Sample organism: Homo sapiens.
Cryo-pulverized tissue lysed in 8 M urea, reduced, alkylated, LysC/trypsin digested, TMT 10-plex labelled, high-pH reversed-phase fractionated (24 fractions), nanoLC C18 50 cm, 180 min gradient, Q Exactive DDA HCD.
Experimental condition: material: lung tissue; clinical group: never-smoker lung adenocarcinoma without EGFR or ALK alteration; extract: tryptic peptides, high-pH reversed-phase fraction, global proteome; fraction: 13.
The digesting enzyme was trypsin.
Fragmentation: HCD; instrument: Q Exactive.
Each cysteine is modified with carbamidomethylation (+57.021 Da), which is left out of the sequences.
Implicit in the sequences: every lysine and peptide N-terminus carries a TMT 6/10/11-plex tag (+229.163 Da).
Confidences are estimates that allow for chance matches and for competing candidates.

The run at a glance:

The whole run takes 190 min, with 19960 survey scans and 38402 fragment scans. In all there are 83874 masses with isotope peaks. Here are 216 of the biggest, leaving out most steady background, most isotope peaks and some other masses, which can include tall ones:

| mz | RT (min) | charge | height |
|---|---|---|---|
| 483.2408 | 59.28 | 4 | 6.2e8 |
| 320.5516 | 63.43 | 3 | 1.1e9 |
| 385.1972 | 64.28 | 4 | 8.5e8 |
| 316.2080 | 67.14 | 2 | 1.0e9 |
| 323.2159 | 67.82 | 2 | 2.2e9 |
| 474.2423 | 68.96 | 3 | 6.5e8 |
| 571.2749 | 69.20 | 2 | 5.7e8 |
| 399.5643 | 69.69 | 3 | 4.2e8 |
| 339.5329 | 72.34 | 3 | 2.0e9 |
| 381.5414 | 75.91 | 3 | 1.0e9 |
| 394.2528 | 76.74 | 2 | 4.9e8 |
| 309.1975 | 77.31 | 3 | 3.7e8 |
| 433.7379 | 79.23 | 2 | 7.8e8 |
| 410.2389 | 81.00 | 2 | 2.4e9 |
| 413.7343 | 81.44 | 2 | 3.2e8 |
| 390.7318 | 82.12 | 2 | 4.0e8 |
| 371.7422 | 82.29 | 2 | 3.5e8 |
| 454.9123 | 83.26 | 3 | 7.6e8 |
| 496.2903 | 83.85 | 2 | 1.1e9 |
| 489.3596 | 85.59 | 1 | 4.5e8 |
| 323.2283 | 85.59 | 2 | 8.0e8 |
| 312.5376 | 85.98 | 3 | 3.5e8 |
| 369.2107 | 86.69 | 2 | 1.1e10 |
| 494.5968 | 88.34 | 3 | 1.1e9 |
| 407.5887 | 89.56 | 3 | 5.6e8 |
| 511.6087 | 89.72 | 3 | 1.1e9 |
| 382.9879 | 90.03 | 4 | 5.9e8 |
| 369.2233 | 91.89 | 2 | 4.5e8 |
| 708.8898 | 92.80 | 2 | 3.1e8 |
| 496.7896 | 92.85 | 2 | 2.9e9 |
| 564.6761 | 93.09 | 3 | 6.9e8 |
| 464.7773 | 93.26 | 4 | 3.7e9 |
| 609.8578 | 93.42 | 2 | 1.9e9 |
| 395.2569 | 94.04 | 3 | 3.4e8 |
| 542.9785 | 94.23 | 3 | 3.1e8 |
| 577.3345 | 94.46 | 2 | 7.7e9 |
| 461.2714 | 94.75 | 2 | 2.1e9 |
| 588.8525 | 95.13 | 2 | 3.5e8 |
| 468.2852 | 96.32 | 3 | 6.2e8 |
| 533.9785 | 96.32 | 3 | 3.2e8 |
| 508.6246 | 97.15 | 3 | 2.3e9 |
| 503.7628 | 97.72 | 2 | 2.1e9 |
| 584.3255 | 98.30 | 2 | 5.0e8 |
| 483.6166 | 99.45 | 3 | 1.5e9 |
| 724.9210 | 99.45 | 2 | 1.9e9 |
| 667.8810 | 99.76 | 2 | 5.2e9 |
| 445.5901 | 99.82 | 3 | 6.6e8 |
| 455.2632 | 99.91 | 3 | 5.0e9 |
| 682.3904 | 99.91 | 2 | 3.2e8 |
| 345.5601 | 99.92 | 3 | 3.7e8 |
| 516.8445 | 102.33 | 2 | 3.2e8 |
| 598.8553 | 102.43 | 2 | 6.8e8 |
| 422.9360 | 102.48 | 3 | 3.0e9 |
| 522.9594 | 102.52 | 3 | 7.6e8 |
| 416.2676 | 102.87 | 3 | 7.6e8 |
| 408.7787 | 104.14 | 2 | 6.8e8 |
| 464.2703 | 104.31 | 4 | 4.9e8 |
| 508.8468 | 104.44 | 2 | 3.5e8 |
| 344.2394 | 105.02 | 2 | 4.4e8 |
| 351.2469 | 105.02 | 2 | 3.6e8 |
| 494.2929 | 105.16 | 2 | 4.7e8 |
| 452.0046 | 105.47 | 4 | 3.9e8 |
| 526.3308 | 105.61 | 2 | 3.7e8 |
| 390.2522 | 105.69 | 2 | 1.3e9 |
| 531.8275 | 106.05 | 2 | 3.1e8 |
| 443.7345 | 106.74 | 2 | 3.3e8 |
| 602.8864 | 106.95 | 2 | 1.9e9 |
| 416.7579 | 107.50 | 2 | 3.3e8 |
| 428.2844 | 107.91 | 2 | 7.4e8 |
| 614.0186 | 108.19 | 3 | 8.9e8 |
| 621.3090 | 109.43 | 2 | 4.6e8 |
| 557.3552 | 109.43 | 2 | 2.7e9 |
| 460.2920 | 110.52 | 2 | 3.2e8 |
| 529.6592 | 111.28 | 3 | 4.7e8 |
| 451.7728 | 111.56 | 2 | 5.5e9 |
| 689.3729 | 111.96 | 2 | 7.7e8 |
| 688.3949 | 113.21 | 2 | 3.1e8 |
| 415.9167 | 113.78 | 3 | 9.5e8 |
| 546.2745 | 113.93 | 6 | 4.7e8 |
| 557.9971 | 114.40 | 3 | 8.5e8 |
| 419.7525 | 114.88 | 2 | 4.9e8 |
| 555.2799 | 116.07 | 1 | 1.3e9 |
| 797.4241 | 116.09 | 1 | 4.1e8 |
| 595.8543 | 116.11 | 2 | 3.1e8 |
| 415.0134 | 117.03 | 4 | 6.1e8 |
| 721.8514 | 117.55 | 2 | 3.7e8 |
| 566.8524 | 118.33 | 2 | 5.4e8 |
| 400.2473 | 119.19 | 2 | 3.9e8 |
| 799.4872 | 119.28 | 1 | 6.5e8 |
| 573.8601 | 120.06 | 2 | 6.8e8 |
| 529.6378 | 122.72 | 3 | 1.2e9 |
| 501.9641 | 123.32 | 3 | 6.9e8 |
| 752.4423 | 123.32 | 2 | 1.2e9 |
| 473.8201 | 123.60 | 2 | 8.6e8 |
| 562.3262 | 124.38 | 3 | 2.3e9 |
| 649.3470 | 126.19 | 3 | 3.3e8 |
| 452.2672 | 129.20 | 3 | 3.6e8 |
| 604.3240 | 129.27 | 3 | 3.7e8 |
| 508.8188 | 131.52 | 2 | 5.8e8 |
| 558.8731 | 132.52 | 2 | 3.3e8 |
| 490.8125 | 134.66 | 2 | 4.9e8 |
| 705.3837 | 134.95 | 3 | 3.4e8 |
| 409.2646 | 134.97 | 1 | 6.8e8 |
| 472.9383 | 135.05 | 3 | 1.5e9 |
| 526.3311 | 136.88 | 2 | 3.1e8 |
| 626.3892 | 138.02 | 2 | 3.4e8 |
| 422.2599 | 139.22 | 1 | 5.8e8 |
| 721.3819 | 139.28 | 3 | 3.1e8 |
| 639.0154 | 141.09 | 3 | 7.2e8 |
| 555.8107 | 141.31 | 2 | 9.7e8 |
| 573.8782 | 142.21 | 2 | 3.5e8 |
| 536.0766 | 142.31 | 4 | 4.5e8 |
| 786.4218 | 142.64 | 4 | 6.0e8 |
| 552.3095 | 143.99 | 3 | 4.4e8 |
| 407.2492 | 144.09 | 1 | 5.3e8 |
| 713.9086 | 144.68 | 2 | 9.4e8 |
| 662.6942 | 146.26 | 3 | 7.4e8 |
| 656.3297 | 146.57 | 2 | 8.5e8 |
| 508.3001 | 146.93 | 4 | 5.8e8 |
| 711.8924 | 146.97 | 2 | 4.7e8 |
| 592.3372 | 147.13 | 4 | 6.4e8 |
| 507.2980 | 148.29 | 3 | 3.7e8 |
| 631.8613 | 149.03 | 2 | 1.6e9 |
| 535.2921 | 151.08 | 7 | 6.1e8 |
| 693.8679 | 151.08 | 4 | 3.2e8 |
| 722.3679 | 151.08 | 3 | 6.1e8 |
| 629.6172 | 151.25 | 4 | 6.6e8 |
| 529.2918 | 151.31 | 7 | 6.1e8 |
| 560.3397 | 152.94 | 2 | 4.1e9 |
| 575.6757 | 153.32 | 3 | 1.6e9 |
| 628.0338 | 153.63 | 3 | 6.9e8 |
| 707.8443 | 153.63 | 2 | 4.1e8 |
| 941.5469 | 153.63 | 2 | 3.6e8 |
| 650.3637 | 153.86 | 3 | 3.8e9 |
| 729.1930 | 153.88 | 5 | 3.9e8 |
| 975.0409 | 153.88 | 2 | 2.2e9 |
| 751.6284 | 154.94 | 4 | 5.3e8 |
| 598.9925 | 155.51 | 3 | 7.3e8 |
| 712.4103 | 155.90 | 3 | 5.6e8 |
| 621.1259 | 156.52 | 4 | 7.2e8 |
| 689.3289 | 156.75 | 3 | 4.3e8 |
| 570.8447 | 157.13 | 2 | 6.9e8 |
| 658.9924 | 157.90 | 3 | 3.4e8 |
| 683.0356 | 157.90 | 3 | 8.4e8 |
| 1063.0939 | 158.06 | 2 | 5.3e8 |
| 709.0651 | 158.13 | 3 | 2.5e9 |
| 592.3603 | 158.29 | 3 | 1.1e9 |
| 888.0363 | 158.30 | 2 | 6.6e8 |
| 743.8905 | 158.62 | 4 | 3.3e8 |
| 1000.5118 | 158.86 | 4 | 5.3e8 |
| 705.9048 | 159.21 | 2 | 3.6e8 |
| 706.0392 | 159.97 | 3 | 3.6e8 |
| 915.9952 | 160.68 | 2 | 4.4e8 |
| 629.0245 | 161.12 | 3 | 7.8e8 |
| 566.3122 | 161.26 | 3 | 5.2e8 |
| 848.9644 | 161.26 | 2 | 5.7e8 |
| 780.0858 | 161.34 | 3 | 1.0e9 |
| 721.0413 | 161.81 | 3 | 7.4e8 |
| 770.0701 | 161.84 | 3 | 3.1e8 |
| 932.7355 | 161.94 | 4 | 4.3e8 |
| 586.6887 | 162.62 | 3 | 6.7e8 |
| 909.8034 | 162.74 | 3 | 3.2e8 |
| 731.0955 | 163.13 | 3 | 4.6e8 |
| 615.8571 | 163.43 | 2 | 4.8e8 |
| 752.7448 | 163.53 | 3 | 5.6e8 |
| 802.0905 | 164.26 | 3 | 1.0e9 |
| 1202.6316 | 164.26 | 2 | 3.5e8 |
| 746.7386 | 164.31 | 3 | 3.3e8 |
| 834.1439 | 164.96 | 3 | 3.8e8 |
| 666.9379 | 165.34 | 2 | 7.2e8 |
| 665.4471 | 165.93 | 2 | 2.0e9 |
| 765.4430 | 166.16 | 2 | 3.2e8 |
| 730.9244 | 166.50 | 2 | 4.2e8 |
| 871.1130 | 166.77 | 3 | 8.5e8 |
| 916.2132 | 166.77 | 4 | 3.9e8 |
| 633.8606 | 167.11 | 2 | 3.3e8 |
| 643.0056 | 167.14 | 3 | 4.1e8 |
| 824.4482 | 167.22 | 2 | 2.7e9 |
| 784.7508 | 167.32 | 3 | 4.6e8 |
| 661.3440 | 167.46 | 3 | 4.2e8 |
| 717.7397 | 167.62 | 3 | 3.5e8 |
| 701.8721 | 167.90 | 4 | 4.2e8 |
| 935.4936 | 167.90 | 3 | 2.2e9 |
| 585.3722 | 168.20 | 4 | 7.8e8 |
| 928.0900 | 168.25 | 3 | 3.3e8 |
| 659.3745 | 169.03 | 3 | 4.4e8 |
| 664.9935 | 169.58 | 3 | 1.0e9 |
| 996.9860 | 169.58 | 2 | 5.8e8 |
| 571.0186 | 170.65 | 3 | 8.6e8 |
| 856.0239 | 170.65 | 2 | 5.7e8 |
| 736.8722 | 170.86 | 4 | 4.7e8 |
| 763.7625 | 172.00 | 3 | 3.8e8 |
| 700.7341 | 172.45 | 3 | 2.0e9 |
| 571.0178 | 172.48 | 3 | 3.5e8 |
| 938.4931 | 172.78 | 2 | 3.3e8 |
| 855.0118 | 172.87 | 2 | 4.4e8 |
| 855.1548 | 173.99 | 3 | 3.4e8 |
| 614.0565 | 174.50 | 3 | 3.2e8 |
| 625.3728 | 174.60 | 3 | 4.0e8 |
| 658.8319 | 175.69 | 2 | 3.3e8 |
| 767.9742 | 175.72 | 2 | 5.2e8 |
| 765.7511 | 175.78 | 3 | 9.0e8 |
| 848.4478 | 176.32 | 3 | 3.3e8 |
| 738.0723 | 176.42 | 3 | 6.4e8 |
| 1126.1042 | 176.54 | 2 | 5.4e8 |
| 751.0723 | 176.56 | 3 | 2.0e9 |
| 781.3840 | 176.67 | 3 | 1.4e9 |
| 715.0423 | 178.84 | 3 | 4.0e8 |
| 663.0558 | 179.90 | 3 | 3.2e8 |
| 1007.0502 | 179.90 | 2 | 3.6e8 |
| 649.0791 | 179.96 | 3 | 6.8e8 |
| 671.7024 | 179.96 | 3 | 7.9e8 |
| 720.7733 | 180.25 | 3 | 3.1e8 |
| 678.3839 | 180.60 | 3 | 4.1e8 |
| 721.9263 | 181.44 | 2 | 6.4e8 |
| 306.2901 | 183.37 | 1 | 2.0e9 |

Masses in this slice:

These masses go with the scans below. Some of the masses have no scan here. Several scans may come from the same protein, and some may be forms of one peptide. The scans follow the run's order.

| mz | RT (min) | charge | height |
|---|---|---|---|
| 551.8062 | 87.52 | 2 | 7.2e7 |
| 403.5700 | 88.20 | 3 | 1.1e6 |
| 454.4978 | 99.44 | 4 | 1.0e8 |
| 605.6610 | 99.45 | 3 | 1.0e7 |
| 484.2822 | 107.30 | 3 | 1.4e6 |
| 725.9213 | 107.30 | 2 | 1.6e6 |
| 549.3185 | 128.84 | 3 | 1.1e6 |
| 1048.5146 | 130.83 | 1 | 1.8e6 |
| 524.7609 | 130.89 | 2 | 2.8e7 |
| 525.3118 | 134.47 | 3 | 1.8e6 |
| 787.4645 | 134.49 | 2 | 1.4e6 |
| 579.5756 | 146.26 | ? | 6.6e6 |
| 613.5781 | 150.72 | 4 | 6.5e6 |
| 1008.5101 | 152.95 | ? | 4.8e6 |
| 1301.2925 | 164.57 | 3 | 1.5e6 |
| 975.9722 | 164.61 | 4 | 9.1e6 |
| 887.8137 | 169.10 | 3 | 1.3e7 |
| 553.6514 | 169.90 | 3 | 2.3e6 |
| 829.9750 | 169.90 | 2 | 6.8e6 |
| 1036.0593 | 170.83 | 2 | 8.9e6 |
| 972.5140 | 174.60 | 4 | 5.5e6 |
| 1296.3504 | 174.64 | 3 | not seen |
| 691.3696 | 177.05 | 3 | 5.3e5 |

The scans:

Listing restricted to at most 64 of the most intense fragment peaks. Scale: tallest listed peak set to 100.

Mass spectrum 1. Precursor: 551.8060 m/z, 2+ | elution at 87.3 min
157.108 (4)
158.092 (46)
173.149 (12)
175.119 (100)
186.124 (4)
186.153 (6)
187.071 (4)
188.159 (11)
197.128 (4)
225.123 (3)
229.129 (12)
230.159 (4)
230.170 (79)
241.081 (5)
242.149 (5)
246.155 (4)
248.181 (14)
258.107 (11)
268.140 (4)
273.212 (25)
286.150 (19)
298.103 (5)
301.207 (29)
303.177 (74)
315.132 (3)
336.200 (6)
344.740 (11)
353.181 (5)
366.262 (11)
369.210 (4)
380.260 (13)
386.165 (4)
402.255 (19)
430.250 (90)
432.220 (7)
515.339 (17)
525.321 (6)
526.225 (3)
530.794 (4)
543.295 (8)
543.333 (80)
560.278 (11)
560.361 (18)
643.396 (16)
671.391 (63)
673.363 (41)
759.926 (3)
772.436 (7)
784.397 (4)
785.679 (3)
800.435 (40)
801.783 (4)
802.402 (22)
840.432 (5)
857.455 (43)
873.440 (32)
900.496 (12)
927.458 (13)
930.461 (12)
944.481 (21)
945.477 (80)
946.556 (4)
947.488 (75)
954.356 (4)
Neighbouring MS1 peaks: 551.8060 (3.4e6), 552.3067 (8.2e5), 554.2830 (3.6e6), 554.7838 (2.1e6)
Putative IDs: {"AELQEGAR": "99%"}
From: Apolipoprotein A-I (APOA1, P02647)
Peak assignments: 175.119: y1, 246.155: y2, 303.177: y3, 432.220: y4, 560.278: y5, 673.363: y6, 802.402: y7, 301.207: b1, 430.250: b2, 543.333: b3, 671.391: b4, 800.435: b5, 857.455: b6, 157.108: y1-18, 158.092: y1-17, 229.129: y2-17, 286.150: y3-17, 784.397: y7-18, 525.321: b3-18, 840.432: b6-17, 273.212: a1, 402.255: a2, 515.339: a3, 643.396: a4, 772.436: a5, 543.295: precursor-17^2+, 187.071: int EG, 242.149: int LQ, 258.107: int QE, 315.132: int QEG, 386.165: int QEGA, 230.170: whole tag

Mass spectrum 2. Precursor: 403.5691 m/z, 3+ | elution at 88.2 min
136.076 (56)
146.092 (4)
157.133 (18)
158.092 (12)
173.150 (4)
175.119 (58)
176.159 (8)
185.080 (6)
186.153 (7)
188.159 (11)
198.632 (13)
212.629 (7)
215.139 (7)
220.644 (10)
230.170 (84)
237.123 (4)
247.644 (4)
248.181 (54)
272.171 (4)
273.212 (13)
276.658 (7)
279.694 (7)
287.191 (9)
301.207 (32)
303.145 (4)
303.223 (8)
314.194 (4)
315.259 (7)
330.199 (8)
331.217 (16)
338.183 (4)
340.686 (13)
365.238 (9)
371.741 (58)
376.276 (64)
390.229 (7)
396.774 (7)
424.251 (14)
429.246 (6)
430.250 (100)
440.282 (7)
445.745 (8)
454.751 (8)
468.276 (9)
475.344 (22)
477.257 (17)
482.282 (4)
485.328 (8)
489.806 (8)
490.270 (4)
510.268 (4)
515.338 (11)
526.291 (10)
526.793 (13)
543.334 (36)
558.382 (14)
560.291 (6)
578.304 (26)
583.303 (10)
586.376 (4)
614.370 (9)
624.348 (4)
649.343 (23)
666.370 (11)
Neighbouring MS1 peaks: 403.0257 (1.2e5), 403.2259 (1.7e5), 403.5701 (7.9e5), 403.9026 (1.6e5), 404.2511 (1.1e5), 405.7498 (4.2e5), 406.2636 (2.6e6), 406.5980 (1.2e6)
Putative IDs: {"AEIATYRR": "99%"}
From: Keratin, type I cytoskeletal 18 (KRT18, P05783) (or a close relative)
Peak assignments: 175.119: y1, 331.217: y2, 247.644: y3^2+, 666.370: y5, 390.229: y6^2+, 454.751: y7^2+, 301.207: b1, 430.250: b2, 543.334: b3, 614.370: b4, 158.092: y1-17, 314.194: y2-17, 477.257: y3-17, 578.304: y4-17, 649.343: y5-17, 445.745: y7-18^2+, 273.212: a1, 515.338: a3, 586.376: a4, 136.076: immonium Y, 230.170: whole tag

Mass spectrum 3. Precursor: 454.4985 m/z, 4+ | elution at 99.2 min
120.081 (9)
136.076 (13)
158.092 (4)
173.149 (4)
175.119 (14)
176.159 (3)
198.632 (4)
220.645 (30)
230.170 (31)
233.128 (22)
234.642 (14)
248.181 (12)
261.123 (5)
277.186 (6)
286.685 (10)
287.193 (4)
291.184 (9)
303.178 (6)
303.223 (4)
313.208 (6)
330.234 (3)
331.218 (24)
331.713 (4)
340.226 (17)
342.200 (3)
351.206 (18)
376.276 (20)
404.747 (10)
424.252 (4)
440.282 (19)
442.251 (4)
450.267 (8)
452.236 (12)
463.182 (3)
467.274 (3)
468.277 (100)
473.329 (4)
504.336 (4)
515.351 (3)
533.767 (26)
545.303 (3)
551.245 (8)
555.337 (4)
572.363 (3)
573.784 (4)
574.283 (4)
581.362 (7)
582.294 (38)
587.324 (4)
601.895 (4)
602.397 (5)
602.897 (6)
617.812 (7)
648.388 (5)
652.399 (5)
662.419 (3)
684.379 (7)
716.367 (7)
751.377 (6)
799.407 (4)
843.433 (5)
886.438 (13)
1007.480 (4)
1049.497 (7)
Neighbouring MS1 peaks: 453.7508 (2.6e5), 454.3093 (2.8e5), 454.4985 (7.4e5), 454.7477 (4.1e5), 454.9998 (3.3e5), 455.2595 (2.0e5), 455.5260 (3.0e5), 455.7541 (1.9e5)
Putative IDs: {"THLAPYSDELRQR": "99%"}
From: Apolipoprotein A-I (APOA1, P02647)
Peak assignments: 175.119: y1, 303.178: y2, 572.363: y4, 286.685: y4^2+, 351.206: y5^2+, 452.236: y7^2+, 533.767: y8^2+, 582.294: y9^2+, 617.812: y10^2+, 331.218: b1, 468.277: b2, 234.642: b2^2+, 581.362: b3, 291.184: b3^2+, 652.399: b4, 158.092: y1-17, 442.251: y3-17, 555.337: y4-17, 684.379: y5-17, 342.200: y5-18^2+, 799.407: y6-17, 886.438: y7-17, 1049.497: y8-17, 573.784: y9-17^2+, 450.267: b2-18, 303.223: a1, 440.282: a2, 233.128: int PY-28, 261.123: int PY, 463.182: int PYSD, 136.076: immonium Y, 230.170: whole tag, 574.283: y9-17^2+ isotope

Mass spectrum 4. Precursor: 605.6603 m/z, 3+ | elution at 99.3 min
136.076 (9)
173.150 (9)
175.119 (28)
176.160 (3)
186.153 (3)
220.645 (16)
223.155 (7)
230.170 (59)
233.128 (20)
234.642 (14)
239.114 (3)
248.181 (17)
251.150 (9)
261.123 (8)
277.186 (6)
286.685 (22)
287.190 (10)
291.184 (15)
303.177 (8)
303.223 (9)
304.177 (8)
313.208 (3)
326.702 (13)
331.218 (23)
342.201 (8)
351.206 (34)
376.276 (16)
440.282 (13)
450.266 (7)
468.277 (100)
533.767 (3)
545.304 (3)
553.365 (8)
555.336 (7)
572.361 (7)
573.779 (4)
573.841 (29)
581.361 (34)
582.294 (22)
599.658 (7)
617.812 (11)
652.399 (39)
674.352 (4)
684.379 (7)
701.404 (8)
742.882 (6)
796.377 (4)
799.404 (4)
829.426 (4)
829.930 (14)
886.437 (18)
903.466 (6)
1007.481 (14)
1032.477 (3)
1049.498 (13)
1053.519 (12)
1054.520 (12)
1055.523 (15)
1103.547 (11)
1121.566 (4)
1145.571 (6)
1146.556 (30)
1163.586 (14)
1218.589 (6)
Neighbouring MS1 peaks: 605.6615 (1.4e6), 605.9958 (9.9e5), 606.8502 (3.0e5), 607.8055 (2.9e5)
Same neutral mass as scan 3, in a different charge state and at about the same time. Recurring here: that scan's y1, y2, y4, y4^2+, y5^2+, y8^2+, y9^2+ and y10^2+.
Putative IDs: {"THLAPYSDELRQR": "99%"}
From: Apolipoprotein A-I (APOA1, P02647)
Peak assignments: 175.119: y1, 303.177: y2, 572.361: y4, 286.685: y4^2+, 701.404: y5, 351.206: y5^2+, 903.466: y7, 533.767: y8^2+, 1163.586: y9, 582.294: y9^2+, 617.812: y10^2+, 674.352: y11^2+, 742.882: y12^2+, 331.218: b1, 468.277: b2, 234.642: b2^2+, 581.361: b3, 291.184: b3^2+, 652.399: b4, 326.702: b4^2+, 555.336: y4-17, 684.379: y5-17, 342.201: y5-18^2+, 799.404: y6-17, 886.437: y7-17, 1049.498: y8-17, 1145.571: y9-18, 1146.556: y9-17, 573.779: y9-17^2+, 450.266: b2-18, 303.223: a1, 440.282: a2, 553.365: a3, 599.658: precursor-18^3+, 223.155: int HL-28, 233.128: int PY-28, 251.150: int HL, 261.123: int PY, 136.076: immonium Y, 230.170: whole tag

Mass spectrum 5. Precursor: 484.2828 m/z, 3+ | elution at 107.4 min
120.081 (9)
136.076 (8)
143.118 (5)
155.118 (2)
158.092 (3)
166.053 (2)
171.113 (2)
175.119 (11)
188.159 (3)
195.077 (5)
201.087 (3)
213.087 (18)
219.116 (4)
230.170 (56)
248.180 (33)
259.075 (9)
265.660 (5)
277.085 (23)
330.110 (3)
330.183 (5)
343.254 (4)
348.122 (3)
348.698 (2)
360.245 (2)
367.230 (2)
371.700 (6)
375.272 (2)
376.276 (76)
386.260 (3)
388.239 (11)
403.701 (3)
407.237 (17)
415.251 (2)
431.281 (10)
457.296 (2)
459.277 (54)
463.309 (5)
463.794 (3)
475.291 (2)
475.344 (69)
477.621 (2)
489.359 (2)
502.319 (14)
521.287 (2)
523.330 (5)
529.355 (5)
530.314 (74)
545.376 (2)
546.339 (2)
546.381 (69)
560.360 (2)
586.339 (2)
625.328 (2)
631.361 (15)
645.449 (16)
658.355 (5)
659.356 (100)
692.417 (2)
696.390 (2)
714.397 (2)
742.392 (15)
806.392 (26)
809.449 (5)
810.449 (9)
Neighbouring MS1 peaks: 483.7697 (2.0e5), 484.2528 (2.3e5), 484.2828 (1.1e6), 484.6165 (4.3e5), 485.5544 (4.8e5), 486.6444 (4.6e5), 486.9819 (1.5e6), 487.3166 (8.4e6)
Putative IDs: {"GTAAEM(+15.99)VAVK": "99%"}
From: Sec1 family domain-containing protein 1 (SCFD1, Q8WVM8)
Peak assignments: 376.276: y1, 475.344: y2, 546.381: y3, 645.449: y4, 388.239: b2, 459.277: b3, 530.314: b4, 659.356: b5, 806.392: b6, 529.355: y3-17, 742.392: b6-64, 360.245: a2, 431.281: a3, 502.319: a4, 631.361: a5, 143.118: int VA-28, 171.113: int VA, 201.087: int AE, 259.075: int EM(+15.99)-18, 277.085: int EM(+15.99), 330.110: int AEM(+15.99)-18, 348.122: int AEM(+15.99), 230.170: whole tag

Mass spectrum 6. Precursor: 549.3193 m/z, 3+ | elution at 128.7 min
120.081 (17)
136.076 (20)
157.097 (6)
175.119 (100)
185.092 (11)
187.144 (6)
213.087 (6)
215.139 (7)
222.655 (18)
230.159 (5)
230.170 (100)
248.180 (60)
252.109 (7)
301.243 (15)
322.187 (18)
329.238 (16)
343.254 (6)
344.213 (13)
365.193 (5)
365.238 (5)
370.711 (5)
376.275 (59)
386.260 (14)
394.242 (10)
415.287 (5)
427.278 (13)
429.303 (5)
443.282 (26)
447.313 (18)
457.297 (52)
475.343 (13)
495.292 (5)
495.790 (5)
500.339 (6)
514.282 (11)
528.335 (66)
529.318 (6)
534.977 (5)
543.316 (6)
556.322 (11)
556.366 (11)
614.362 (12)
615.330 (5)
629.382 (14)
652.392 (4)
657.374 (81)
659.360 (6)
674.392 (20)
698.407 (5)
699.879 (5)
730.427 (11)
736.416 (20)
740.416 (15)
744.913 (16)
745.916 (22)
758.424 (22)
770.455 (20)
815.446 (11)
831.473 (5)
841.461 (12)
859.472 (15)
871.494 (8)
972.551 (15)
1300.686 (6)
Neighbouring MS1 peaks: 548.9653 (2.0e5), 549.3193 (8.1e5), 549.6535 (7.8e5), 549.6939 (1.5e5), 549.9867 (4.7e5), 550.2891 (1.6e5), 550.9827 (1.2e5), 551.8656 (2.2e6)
Putative IDs: {"VGAAETTLTELRR": "99%"}
From: Keratin, type I cytoskeletal 18 (KRT18, P05783) (or a close relative)
Peak assignments: 175.119: y1, 222.655: y3^2+, 674.392: y5, 394.242: y6^2+, 495.292: y8^2+, 659.360: y12^2+, 329.238: b1, 386.260: b2, 457.297: b3, 528.335: b4, 657.374: b5, 758.424: b6, 859.472: b7, 972.551: b8, 736.416: b12^2+, 427.278: y3-17, 556.322: y4-17, 770.455: y6-17, 871.494: y7-17, 1300.686: y12-17, 740.416: b6-18, 841.461: b7-18, 301.243: a1, 429.303: a3, 500.339: a4, 629.382: a5, 730.427: a6, 831.473: a7, 543.316: precursor-18^3+, 187.144: int TL-28, 215.139: int TL, 230.170: whole tag, 495.790: y8^2+ isotope

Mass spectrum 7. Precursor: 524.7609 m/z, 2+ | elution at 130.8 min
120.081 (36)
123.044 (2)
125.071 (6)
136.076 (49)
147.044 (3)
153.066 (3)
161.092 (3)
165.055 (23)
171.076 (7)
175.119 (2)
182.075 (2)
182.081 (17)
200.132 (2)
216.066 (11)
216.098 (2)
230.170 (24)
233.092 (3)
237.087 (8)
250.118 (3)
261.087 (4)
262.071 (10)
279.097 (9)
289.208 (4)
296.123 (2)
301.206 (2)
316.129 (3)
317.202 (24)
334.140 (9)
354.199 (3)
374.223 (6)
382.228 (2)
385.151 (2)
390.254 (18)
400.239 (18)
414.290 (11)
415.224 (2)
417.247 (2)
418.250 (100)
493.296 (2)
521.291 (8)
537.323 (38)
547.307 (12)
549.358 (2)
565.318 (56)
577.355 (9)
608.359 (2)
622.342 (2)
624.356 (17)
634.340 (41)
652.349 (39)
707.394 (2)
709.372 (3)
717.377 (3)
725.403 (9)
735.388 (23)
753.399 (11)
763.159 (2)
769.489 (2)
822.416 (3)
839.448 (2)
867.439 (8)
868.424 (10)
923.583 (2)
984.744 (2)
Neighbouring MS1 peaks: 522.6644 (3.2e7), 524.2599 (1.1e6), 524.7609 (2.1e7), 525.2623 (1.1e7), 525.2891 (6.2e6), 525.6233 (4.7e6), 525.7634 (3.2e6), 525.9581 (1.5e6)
Putative IDs: {"STFSTNY": "99%"}
From: Keratin, type I cytoskeletal 18 (KRT18, P05783) (or a close relative)
Peak assignments: 182.081: y1, 296.123: y2, 317.202: b1, 418.250: b2, 565.318: b3, 652.349: b4, 753.399: b5, 867.439: b6, 279.097: y2-17, 400.239: b2-18, 547.307: b3-18, 634.340: b4-18, 735.388: b5-18, 289.208: a1, 390.254: a2, 537.323: a3, 624.356: a4, 725.403: a5, 839.448: a6, 216.098: int TN, 120.081: immonium F, 136.076: immonium Y, 230.170: whole tag

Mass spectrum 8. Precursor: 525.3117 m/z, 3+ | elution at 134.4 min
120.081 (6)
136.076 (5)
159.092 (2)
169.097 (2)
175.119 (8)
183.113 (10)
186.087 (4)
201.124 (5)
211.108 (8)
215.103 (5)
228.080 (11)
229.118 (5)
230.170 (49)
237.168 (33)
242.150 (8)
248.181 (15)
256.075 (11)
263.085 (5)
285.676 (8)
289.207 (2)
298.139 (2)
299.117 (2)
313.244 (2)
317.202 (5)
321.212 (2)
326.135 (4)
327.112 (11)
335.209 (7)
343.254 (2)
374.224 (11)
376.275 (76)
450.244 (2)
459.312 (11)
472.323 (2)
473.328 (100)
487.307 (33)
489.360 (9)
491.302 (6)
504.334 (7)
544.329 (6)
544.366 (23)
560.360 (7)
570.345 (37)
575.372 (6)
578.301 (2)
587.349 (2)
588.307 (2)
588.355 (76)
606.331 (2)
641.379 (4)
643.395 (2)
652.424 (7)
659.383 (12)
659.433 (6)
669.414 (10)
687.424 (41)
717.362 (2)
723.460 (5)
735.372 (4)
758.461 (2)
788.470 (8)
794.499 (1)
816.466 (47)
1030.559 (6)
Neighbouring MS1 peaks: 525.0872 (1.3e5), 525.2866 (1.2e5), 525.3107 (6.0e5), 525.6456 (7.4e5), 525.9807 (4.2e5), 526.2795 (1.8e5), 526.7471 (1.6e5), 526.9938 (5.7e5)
Putative IDs: {"SGLTVEVDAPK": "99%"}
From: Keratin, type I cytoskeletal 18 (KRT18, P05783) (or a close relative)
Peak assignments: 376.275: y1, 473.328: y2, 237.168: y2^2+, 544.366: y3, 758.461: y5, 317.202: b1, 374.224: b2, 487.307: b3, 588.355: b4, 687.424: b5, 816.466: b6, 1030.559: b8, 641.379: y4-18, 570.345: b4-18, 669.414: b5-18, 289.207: a1, 459.312: a3, 560.360: a4, 659.433: a5, 788.470: a6, 169.097: int AP, 183.113: int TV-18, 201.124: int TV, 211.108: int VE-18, 215.103: int VD, 229.118: int VE, 230.170: whole tag

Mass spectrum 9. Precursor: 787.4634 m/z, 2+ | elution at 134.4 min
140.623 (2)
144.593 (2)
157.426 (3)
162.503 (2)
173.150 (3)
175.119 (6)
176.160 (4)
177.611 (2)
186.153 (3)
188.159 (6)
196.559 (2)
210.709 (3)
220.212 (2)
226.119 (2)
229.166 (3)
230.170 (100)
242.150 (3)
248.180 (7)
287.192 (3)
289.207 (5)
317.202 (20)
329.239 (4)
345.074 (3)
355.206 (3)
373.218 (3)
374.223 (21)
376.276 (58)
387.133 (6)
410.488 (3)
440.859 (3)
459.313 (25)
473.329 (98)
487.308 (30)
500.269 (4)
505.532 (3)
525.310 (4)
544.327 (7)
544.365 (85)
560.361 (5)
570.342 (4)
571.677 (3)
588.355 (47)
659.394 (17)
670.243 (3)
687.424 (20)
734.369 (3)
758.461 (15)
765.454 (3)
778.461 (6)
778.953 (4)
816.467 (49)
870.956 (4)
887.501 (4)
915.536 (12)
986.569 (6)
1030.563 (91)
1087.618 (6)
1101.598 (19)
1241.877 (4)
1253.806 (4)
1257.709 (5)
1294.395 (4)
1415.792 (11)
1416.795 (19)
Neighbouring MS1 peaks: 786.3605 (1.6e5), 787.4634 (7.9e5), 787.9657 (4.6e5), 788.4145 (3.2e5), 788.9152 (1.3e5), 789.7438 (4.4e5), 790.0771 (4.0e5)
The same neutral mass as scan 8, at another charge and at about the same time. Recurring here: that scan's b4, b5, b6, b8, y1, y2, y3 and y5.
Putative IDs: {"SGLTVEVDAPK": "99%"}
From: Keratin, type I cytoskeletal 18 (KRT18, P05783) (or a close relative)
Peak assignments: 376.276: y1, 473.329: y2, 544.365: y3, 659.394: y4, 758.461: y5, 887.501: y6, 986.569: y7, 1087.618: y8, 317.202: b1, 374.223: b2, 487.308: b3, 588.355: b4, 687.424: b5, 816.467: b6, 915.536: b7, 1030.563: b8, 1101.598: b9, 570.342: b4-18, 289.207: a1, 459.313: a3, 560.361: a4, 778.461: precursor-18^2+, 778.953: precursor-17^2+, 230.170: whole tag

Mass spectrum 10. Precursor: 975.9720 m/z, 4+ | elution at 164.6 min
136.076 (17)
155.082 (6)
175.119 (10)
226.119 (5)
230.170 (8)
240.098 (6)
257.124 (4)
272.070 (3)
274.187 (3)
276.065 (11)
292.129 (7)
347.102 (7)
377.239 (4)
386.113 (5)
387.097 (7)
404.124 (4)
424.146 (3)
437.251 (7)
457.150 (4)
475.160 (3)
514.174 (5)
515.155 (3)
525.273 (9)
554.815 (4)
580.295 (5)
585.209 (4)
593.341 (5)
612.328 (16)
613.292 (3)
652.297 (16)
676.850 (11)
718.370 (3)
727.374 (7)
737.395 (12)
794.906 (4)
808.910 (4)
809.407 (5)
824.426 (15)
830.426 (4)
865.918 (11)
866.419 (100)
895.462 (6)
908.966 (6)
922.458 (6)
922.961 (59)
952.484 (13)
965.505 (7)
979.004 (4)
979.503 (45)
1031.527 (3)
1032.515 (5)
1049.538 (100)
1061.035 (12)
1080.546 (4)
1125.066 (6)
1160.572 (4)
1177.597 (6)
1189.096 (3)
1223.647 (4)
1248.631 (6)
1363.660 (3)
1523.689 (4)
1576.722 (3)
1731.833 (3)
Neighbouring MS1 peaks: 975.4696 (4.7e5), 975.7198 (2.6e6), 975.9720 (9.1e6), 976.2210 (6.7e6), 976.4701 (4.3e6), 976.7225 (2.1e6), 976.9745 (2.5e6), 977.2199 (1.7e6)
Putative IDs: {"FCDVKDETYDLLYQQCDAQPGASGSGVYVR picked at isotope +1": "99%"}
From: Serine protease 23 (PRSS23, O95084)
Peak assignments: 175.119: y1, 274.187: y2, 437.251: y3, 593.341: y5, 737.395: y7, 824.426: y8, 895.462: y9, 952.484: y10, 1049.538: y11, 525.273: y11^2+, 1177.597: y12, 1248.631: y13, 1363.660: y14, 1523.689: y15, 377.239: b1, 652.297: b3, 554.815: b5^2+, 1223.647: b6, 612.328: b6^2+, 676.850: b7^2+, 727.374: b8^2+, 808.910: b9^2+, 1731.833: b10, 866.419: b10^2+, 922.961: b11^2+, 979.503: b12^2+, 1061.035: b13^2+, 1125.066: b14^2+, 1189.096: b15^2+, 1031.527: y11-18, 1032.515: y11-17, 1160.572: y12-17, 580.295: y12-18^2+, 718.370: b8-18^2+, 155.082: int PG, 226.119: int QP, 257.124: int QQ, 276.065: int CD, 292.129: int YQ, 347.102: int CDA, 404.124: int QCD, 475.160: int QCDA, 136.076: immonium Y, 230.170: whole tag, 809.407: b9^2+ isotope

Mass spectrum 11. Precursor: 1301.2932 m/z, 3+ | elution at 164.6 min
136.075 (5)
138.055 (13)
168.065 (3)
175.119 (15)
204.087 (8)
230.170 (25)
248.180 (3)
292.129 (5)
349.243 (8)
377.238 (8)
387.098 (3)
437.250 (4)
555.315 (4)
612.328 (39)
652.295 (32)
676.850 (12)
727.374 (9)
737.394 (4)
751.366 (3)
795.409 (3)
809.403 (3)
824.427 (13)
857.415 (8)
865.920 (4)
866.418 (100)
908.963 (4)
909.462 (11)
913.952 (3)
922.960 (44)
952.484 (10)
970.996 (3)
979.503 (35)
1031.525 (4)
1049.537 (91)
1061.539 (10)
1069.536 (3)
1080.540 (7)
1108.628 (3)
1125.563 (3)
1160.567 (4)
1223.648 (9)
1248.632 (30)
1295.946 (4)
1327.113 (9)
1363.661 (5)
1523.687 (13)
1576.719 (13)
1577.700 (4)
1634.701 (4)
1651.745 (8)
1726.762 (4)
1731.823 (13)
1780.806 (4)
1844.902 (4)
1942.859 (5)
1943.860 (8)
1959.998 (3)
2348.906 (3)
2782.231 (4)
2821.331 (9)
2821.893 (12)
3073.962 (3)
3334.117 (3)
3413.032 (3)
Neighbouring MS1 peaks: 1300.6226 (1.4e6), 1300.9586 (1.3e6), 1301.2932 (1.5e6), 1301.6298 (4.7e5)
Putative IDs: {"FCDVKDETYDLLYQ(+0.98)QCDAQPGASGSGVYVR picked at isotope +1": "75%", "FCDVKDETYDLLYQQCDAQPGASGSGVYVR picked at isotope +2": "15%"}
Deamidation and a 13C precursor both add about 1 Da.
From: Serine protease 23 (PRSS23, O95084)
Peak assignments under the best match: 175.119: y1, 437.250: y3, 737.394: y7, 824.427: y8, 952.484: y10, 1049.537: y11, 1248.632: y13, 1363.661: y14, 1523.687: y15, 1651.745: y16, 1780.806: y17, 1943.860: y18, 377.238: b1, 652.295: b3, 751.366: b4, 1108.628: b5, 1223.648: b6, 612.328: b6^2+, 676.850: b7^2+, 727.374: b8^2+, 1731.823: b10, 866.418: b10^2+, 1844.902: b11, 922.960: b11^2+, 979.503: b12^2+, 1125.563: b14^2+, 1327.113: b17^2+, 1031.525: y11-18, 1160.567: y12-17, 857.415: b10-18^2+, 913.952: b11-18^2+, 970.996: b12-17^2+, 349.243: a1, 136.075: immonium Y, 230.170: whole tag

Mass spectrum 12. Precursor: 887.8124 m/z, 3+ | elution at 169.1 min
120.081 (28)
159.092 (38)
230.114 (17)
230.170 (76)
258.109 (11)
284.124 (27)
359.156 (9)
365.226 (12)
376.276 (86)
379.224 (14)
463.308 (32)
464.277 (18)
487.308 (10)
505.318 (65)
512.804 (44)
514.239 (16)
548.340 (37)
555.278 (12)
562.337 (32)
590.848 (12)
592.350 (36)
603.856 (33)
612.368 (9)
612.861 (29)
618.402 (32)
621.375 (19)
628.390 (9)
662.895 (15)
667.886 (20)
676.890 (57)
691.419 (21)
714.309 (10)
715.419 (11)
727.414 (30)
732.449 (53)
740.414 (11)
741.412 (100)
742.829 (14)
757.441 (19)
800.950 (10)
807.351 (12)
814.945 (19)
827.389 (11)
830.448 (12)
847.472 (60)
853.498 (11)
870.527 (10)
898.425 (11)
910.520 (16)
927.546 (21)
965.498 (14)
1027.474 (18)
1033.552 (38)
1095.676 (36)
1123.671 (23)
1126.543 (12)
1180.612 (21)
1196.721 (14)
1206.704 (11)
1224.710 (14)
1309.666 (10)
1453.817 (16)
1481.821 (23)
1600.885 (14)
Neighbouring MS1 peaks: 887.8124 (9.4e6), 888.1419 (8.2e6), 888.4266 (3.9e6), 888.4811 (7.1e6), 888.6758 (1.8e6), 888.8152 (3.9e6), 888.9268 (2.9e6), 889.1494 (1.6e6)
Putative IDs: {"LREQ(+0.98)LGPVTQEFWDNLEK": "98%"}
From: Apolipoprotein A-I (APOA1, P02647)
Peak assignments: 376.276: y1, 505.318: y2, 618.402: y3, 732.449: y4, 847.472: y5, 1033.552: y6, 1180.612: y7, 1309.666: y8, 757.441: b4, 379.224: b4^2+, 870.527: b5, 927.546: b6, 464.277: b6^2+, 512.804: b7^2+, 1123.671: b8, 562.337: b8^2+, 1224.710: b9, 612.861: b9^2+, 676.890: b10^2+, 1481.821: b11, 741.412: b11^2+, 814.945: b12^2+, 965.498: b14^2+, 487.308: y2-18, 715.419: y4-17, 830.448: y5-17, 740.414: b4-17, 853.498: b5-17, 910.520: b6-17, 1206.704: b9-18, 603.856: b9-18^2+, 667.886: b10-18^2+, 1095.676: a8, 1196.721: a9, 1453.817: a11, 230.114: int TQ, 258.109: int QE, 359.156: int TQE, 555.278: int PVTQE, 120.081: immonium F, 159.092: immonium W, 230.170: whole tag

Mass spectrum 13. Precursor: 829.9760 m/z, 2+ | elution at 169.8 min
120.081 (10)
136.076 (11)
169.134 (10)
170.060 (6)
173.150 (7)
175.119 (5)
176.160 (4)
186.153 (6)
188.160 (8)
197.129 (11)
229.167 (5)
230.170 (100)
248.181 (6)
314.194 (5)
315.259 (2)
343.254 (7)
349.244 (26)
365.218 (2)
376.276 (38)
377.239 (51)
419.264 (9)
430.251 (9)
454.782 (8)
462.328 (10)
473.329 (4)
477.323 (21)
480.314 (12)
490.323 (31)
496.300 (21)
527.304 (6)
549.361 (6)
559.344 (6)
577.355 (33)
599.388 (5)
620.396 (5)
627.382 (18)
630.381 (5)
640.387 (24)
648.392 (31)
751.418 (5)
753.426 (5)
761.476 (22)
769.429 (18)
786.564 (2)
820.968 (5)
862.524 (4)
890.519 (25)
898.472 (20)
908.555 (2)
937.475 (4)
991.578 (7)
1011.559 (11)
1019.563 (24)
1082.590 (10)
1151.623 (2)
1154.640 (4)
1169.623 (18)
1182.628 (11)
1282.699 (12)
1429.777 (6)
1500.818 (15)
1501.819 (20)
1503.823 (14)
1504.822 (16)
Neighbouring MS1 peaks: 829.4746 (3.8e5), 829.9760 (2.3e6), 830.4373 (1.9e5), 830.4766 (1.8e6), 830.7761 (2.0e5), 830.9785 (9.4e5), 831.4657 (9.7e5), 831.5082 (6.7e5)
Putative IDs: {"FLSALEEYTK": "99%"}
From: Apolipoprotein A-I (APOA1, P02647)
Peak assignments: 376.276: y1, 477.323: y2, 640.387: y3, 769.429: y4, 898.472: y5, 1011.559: y6, 1082.590: y7, 1169.623: y8, 1282.699: y9, 377.239: b1, 490.323: b2, 577.355: b3, 648.392: b4, 761.476: b5, 890.519: b6, 1019.563: b7, 1182.628: b8, 751.418: y4-18, 1151.623: y8-18, 559.344: b3-18, 630.381: b4-18, 349.244: a1, 462.328: a2, 549.361: a3, 620.396: a4, 862.524: a6, 820.968: precursor-18^2+, 120.081: immonium F, 136.076: immonium Y, 230.170: whole tag

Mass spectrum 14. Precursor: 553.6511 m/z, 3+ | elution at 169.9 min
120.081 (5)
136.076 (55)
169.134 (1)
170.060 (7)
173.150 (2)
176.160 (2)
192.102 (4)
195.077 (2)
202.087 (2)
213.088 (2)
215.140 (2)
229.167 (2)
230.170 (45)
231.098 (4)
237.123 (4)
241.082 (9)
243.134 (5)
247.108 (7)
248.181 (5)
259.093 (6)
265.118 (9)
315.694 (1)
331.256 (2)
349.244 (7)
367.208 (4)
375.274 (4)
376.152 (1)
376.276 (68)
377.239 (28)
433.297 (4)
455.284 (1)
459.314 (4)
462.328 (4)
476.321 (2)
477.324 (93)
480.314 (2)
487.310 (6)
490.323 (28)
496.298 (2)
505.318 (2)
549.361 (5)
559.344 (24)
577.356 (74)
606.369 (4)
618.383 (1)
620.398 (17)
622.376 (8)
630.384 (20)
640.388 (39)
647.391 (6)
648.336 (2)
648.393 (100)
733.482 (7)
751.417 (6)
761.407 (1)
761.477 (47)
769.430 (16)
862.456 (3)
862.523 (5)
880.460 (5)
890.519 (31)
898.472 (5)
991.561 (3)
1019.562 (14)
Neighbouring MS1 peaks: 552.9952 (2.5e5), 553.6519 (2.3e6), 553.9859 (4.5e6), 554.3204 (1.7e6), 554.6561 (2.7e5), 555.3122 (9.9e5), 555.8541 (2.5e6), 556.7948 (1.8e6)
The same neutral mass as scan 13, in a different charge state and at about the same time. The peaks in common include scan 13's b5, b6, b7, y1, y2, y3, y4 and y5.
Putative IDs: {"FLSALEEYTK": "99%"}
From: Apolipoprotein A-I (APOA1, P02647)
Peak assignments: 376.276: y1, 477.324: y2, 640.388: y3, 769.430: y4, 898.472: y5, 377.239: b1, 490.323: b2, 577.356: b3, 648.393: b4, 761.477: b5, 890.519: b6, 1019.562: b7, 459.314: y2-18, 622.376: y3-18, 751.417: y4-18, 880.460: y5-18, 559.344: b3-18, 630.384: b4-18, 349.244: a1, 462.328: a2, 549.361: a3, 620.398: a4, 733.482: a5, 862.523: a6, 991.561: a7, 215.140: int LE-28, 231.098: int EE-28, 237.123: int YT-28, 241.082: int EE-18, 243.134: int LE, 247.108: int YT-18, 259.093: int EE, 265.118: int YT, 120.081: immonium F, 136.076: immonium Y, 230.170: whole tag

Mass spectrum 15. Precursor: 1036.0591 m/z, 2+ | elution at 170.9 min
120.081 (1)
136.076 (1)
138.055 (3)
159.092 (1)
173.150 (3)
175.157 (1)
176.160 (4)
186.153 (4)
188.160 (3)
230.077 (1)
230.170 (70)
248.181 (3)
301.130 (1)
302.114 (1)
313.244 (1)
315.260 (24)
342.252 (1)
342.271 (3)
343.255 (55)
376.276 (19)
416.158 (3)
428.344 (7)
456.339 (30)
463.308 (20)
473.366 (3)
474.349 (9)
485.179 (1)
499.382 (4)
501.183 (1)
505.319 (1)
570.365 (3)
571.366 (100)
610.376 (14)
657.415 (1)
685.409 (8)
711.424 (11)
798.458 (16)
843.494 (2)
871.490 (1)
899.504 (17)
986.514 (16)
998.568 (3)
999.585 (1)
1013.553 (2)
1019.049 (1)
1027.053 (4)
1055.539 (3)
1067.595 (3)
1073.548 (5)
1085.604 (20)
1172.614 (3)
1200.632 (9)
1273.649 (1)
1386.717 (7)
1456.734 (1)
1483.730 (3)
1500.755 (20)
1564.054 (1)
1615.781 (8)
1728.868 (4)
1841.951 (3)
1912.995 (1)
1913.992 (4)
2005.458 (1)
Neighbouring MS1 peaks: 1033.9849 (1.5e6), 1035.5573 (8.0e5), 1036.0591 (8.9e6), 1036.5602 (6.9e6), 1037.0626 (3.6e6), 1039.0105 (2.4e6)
Putative IDs: {"LLDNWDSVTSTFSK": "99%"}
From: Apolipoprotein A-I (APOA1, P02647)
Peak assignments: 376.276: y1, 463.308: y2, 610.376: y3, 711.424: y4, 798.458: y5, 899.504: y6, 998.568: y7, 1085.604: y8, 1200.632: y9, 1386.717: y10, 1500.755: y11, 1615.781: y12, 1728.868: y13, 343.255: b1, 456.339: b2, 571.366: b3, 685.409: b4, 871.490: b5, 986.514: b6, 1073.548: b7, 1172.614: b8, 1067.595: y8-18, 1483.730: y11-17, 1055.539: b7-18, 315.260: a1, 428.344: a2, 657.415: a4, 843.494: a5, 1027.053: precursor-18^2+, 230.077: int DN, 301.130: int NW, 302.114: int WD, 416.158: int DNW, 120.081: immonium F, 159.092: immonium W, 230.170: whole tag

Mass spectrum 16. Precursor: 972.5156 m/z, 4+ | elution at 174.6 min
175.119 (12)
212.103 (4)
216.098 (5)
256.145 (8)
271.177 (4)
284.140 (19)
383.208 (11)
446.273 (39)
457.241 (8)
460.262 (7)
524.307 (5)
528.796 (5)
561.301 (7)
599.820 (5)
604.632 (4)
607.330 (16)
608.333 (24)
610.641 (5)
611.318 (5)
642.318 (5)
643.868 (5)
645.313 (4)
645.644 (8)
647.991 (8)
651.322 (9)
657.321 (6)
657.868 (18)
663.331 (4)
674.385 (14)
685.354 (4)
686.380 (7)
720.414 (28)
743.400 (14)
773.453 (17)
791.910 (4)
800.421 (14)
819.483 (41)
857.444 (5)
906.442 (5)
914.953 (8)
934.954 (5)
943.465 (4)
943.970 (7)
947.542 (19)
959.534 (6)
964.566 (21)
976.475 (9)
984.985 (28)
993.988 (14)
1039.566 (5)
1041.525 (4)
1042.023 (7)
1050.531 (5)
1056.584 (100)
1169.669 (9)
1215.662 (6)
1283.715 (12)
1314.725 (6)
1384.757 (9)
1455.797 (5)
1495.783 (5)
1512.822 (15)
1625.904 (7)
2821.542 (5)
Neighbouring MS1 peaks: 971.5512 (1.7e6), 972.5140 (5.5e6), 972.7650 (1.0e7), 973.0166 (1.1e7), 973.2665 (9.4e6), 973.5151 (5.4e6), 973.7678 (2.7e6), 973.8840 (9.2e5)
Putative IDs: {"TEFLVQM(+15.99)QGVGVDN(+0.98)DGILVLGATNIPWVLDSAIR": "65%", "TEFLVQM(+15.99)Q(+0.98)GVGVDNDGILVLGATNIPWVLDSAIR": "15%", "TEFLVQM(+15.99)QGVGVDNDGILVLGATNIPWVLDSAIR picked at isotope +1": "5%"}
Deamidation and a 13C precursor both add about 1 Da.
From: Vacuolar protein sorting-associated protein 4B (VPS4B, O75351)
Peak assignments under the best match: 175.119: y1, 446.273: y4, 561.301: y5, 674.385: y6, 773.453: y7, 959.534: y8, 1056.584: y9, 528.796: y9^2+, 1169.669: y10, 1283.715: y11, 1384.757: y12, 1455.797: y13, 1512.822: y14, 1625.904: y15, 460.262: b2, 607.330: b3, 720.414: b4, 819.483: b5, 947.542: b6, 271.177: y2-17, 1039.566: y9-17, 1495.783: y14-17, 1215.662: b9-64, 1314.725: b10-64, 216.098: int TN, 256.145: int PW-28, 284.140: int PW, 383.208: int PWV, 611.318: int PWVLD

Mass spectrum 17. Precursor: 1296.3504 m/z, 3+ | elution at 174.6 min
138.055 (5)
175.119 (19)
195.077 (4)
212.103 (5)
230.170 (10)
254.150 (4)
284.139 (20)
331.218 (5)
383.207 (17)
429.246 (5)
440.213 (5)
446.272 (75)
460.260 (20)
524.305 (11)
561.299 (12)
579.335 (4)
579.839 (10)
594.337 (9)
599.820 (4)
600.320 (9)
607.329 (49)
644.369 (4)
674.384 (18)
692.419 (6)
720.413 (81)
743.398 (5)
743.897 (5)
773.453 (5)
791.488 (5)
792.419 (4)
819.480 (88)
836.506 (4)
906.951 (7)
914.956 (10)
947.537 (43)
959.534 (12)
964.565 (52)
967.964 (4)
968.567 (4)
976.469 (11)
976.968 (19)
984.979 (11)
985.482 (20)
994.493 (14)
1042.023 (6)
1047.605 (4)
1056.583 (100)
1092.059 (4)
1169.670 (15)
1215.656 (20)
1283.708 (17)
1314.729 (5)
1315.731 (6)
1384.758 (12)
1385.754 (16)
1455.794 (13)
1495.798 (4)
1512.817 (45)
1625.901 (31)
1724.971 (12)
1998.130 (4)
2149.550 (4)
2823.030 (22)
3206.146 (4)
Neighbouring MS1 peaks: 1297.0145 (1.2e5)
Putative IDs: {"TEFLVQM(+15.99)QGVGVDN(+0.98)DGILVLGATNIPWVLDSAIR": "70%", "TEFLVQM(+15.99)Q(+0.98)GVGVDNDGILVLGATNIPWVLDSAIR": "15%", "TEFLVQM(+15.99)QGVGVDNDGILVLGATNIPWVLDSAIR picked at isotope +1": "5%"}
Deamidation and a 13C precursor both add about 1 Da.
From: Vacuolar protein sorting-associated protein 4B (VPS4B, O75351)
Peak assignments under the best match: 175.119: y1, 446.272: y4, 561.299: y5, 674.384: y6, 773.453: y7, 959.534: y8, 1056.583: y9, 1169.670: y10, 1283.708: y11, 1384.758: y12, 1455.794: y13, 1512.817: y14, 1625.901: y15, 1724.971: y16, 331.218: b1, 460.260: b2, 607.329: b3, 720.413: b4, 819.480: b5, 947.537: b6, 429.246: y4-17, 1495.798: y14-17, 1215.656: b9-64, 1314.729: b10-64, 579.335: a3, 692.419: a4, 791.488: a5, 284.139: int PW, 383.207: int PWV, 230.170: whole tag, 1315.731: b10-64 isotope, 1385.754: y12 isotope

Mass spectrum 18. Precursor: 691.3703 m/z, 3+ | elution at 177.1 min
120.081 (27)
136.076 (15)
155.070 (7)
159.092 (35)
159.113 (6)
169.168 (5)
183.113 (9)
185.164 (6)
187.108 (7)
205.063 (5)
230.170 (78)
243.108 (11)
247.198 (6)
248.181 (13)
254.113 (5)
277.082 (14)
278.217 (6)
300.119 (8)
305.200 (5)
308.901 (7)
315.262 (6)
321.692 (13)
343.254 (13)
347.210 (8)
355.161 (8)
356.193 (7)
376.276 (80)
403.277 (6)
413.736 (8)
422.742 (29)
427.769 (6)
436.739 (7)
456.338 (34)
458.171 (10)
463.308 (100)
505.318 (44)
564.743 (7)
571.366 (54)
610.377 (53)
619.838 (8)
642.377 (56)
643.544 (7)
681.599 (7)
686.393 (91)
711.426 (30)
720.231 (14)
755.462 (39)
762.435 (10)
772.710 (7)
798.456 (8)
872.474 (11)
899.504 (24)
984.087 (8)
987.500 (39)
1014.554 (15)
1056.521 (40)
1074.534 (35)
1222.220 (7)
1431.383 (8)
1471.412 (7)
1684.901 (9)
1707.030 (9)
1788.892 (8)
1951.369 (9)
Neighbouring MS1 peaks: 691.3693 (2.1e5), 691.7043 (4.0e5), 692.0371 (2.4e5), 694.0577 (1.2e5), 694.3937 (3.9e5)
Relative to scan 15, this peptide measures about 0.99 Da heavier. The peaks in common include scan 15's b2, b3, y1, y2, y3, y4, y5 and y6. Shifted by that mass: that scan's b4 to 686.393, b5 to 872.474, b6 to 987.500, b7 to 1074.534.
Putative IDs: {"LLDN(+0.98)WDSVTSTFSK": "99%"}
From: Apolipoprotein A-I (APOA1, P02647)
Peak assignments: 376.276: y1, 463.308: y2, 610.377: y3, 711.426: y4, 798.456: y5, 899.504: y6, 343.254: b1, 456.338: b2, 571.366: b3, 686.393: b4, 872.474: b5, 987.500: b6, 1074.534: b7, 347.210: y4-18^2+, 1056.521: b7-18, 315.262: a1, 159.113: int SV-28, 187.108: int SV, 120.081: immonium F, 159.092: immonium W, 230.170: whole tag

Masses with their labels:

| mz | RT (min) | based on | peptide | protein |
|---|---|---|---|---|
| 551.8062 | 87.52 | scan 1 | AELQEGAR | APOA1 |
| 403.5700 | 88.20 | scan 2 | AEIATYRR | KRT18 (or a close relative) |
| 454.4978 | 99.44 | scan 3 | THLAPYSDELRQR | APOA1 |
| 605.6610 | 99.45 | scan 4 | THLAPYSDELRQR | APOA1 |
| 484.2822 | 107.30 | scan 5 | GTAAEM(+15.99)VAVK | SCFD1 |
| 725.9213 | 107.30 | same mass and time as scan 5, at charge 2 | GTAAEM(+15.99)VAVK | SCFD1 |
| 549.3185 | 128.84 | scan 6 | VGAAETTLTELRR | KRT18 (or a close relative) |
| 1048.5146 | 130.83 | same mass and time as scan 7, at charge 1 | STFSTNY | KRT18 (or a close relative) |
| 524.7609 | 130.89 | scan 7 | STFSTNY | KRT18 (or a close relative) |
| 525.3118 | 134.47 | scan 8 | SGLTVEVDAPK | KRT18 (or a close relative) |
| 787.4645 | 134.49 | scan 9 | SGLTVEVDAPK | KRT18 (or a close relative) |
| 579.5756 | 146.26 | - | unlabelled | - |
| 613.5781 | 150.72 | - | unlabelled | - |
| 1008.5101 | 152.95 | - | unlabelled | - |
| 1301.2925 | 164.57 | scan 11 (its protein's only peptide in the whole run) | FCDVKDETYDLLYQ(+0.98)QCDAQPGASGSGVYVR picked at isotope +1 (uncertain) | PRSS23 (rests on one peptide) |
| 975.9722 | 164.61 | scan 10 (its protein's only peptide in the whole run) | FCDVKDETYDLLYQQCDAQPGASGSGVYVR picked at isotope +1 | PRSS23 (rests on one peptide) |
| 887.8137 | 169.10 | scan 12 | LREQ(+0.98)LGPVTQEFWDNLEK | APOA1 |
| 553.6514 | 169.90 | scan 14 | FLSALEEYTK | APOA1 |
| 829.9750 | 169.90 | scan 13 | FLSALEEYTK | APOA1 |
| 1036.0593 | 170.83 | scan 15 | LLDNWDSVTSTFSK | APOA1 |
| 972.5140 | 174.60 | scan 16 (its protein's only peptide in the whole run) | TEFLVQM(+15.99)QGVGVDN(+0.98)DGILVLGATNIPWVLDSAIR (uncertain) | VPS4B (rests on one peptide) |
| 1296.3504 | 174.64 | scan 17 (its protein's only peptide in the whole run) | TEFLVQM(+15.99)QGVGVDN(+0.98)DGILVLGATNIPWVLDSAIR (uncertain) | VPS4B (rests on one peptide) |
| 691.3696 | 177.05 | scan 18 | LLDN(+0.98)WDSVTSTFSK | APOA1 |

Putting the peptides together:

- Scans 1, 3, 4, 12, 13, 14, 15 and 18: 5 peptides of Apolipoprotein A-I (APOA1, P02647). These scans cover residues 70-101, 148-155, 185-197 and 253-262 of its 267 residues.
- Scans 2, 6, 7, 8 and 9: 4 peptides of Keratin, type I cytoskeletal 18 (KRT18, P05783). These scans cover residues 7-13, 231-241, 289-301 and 375-382 of its 430 residues.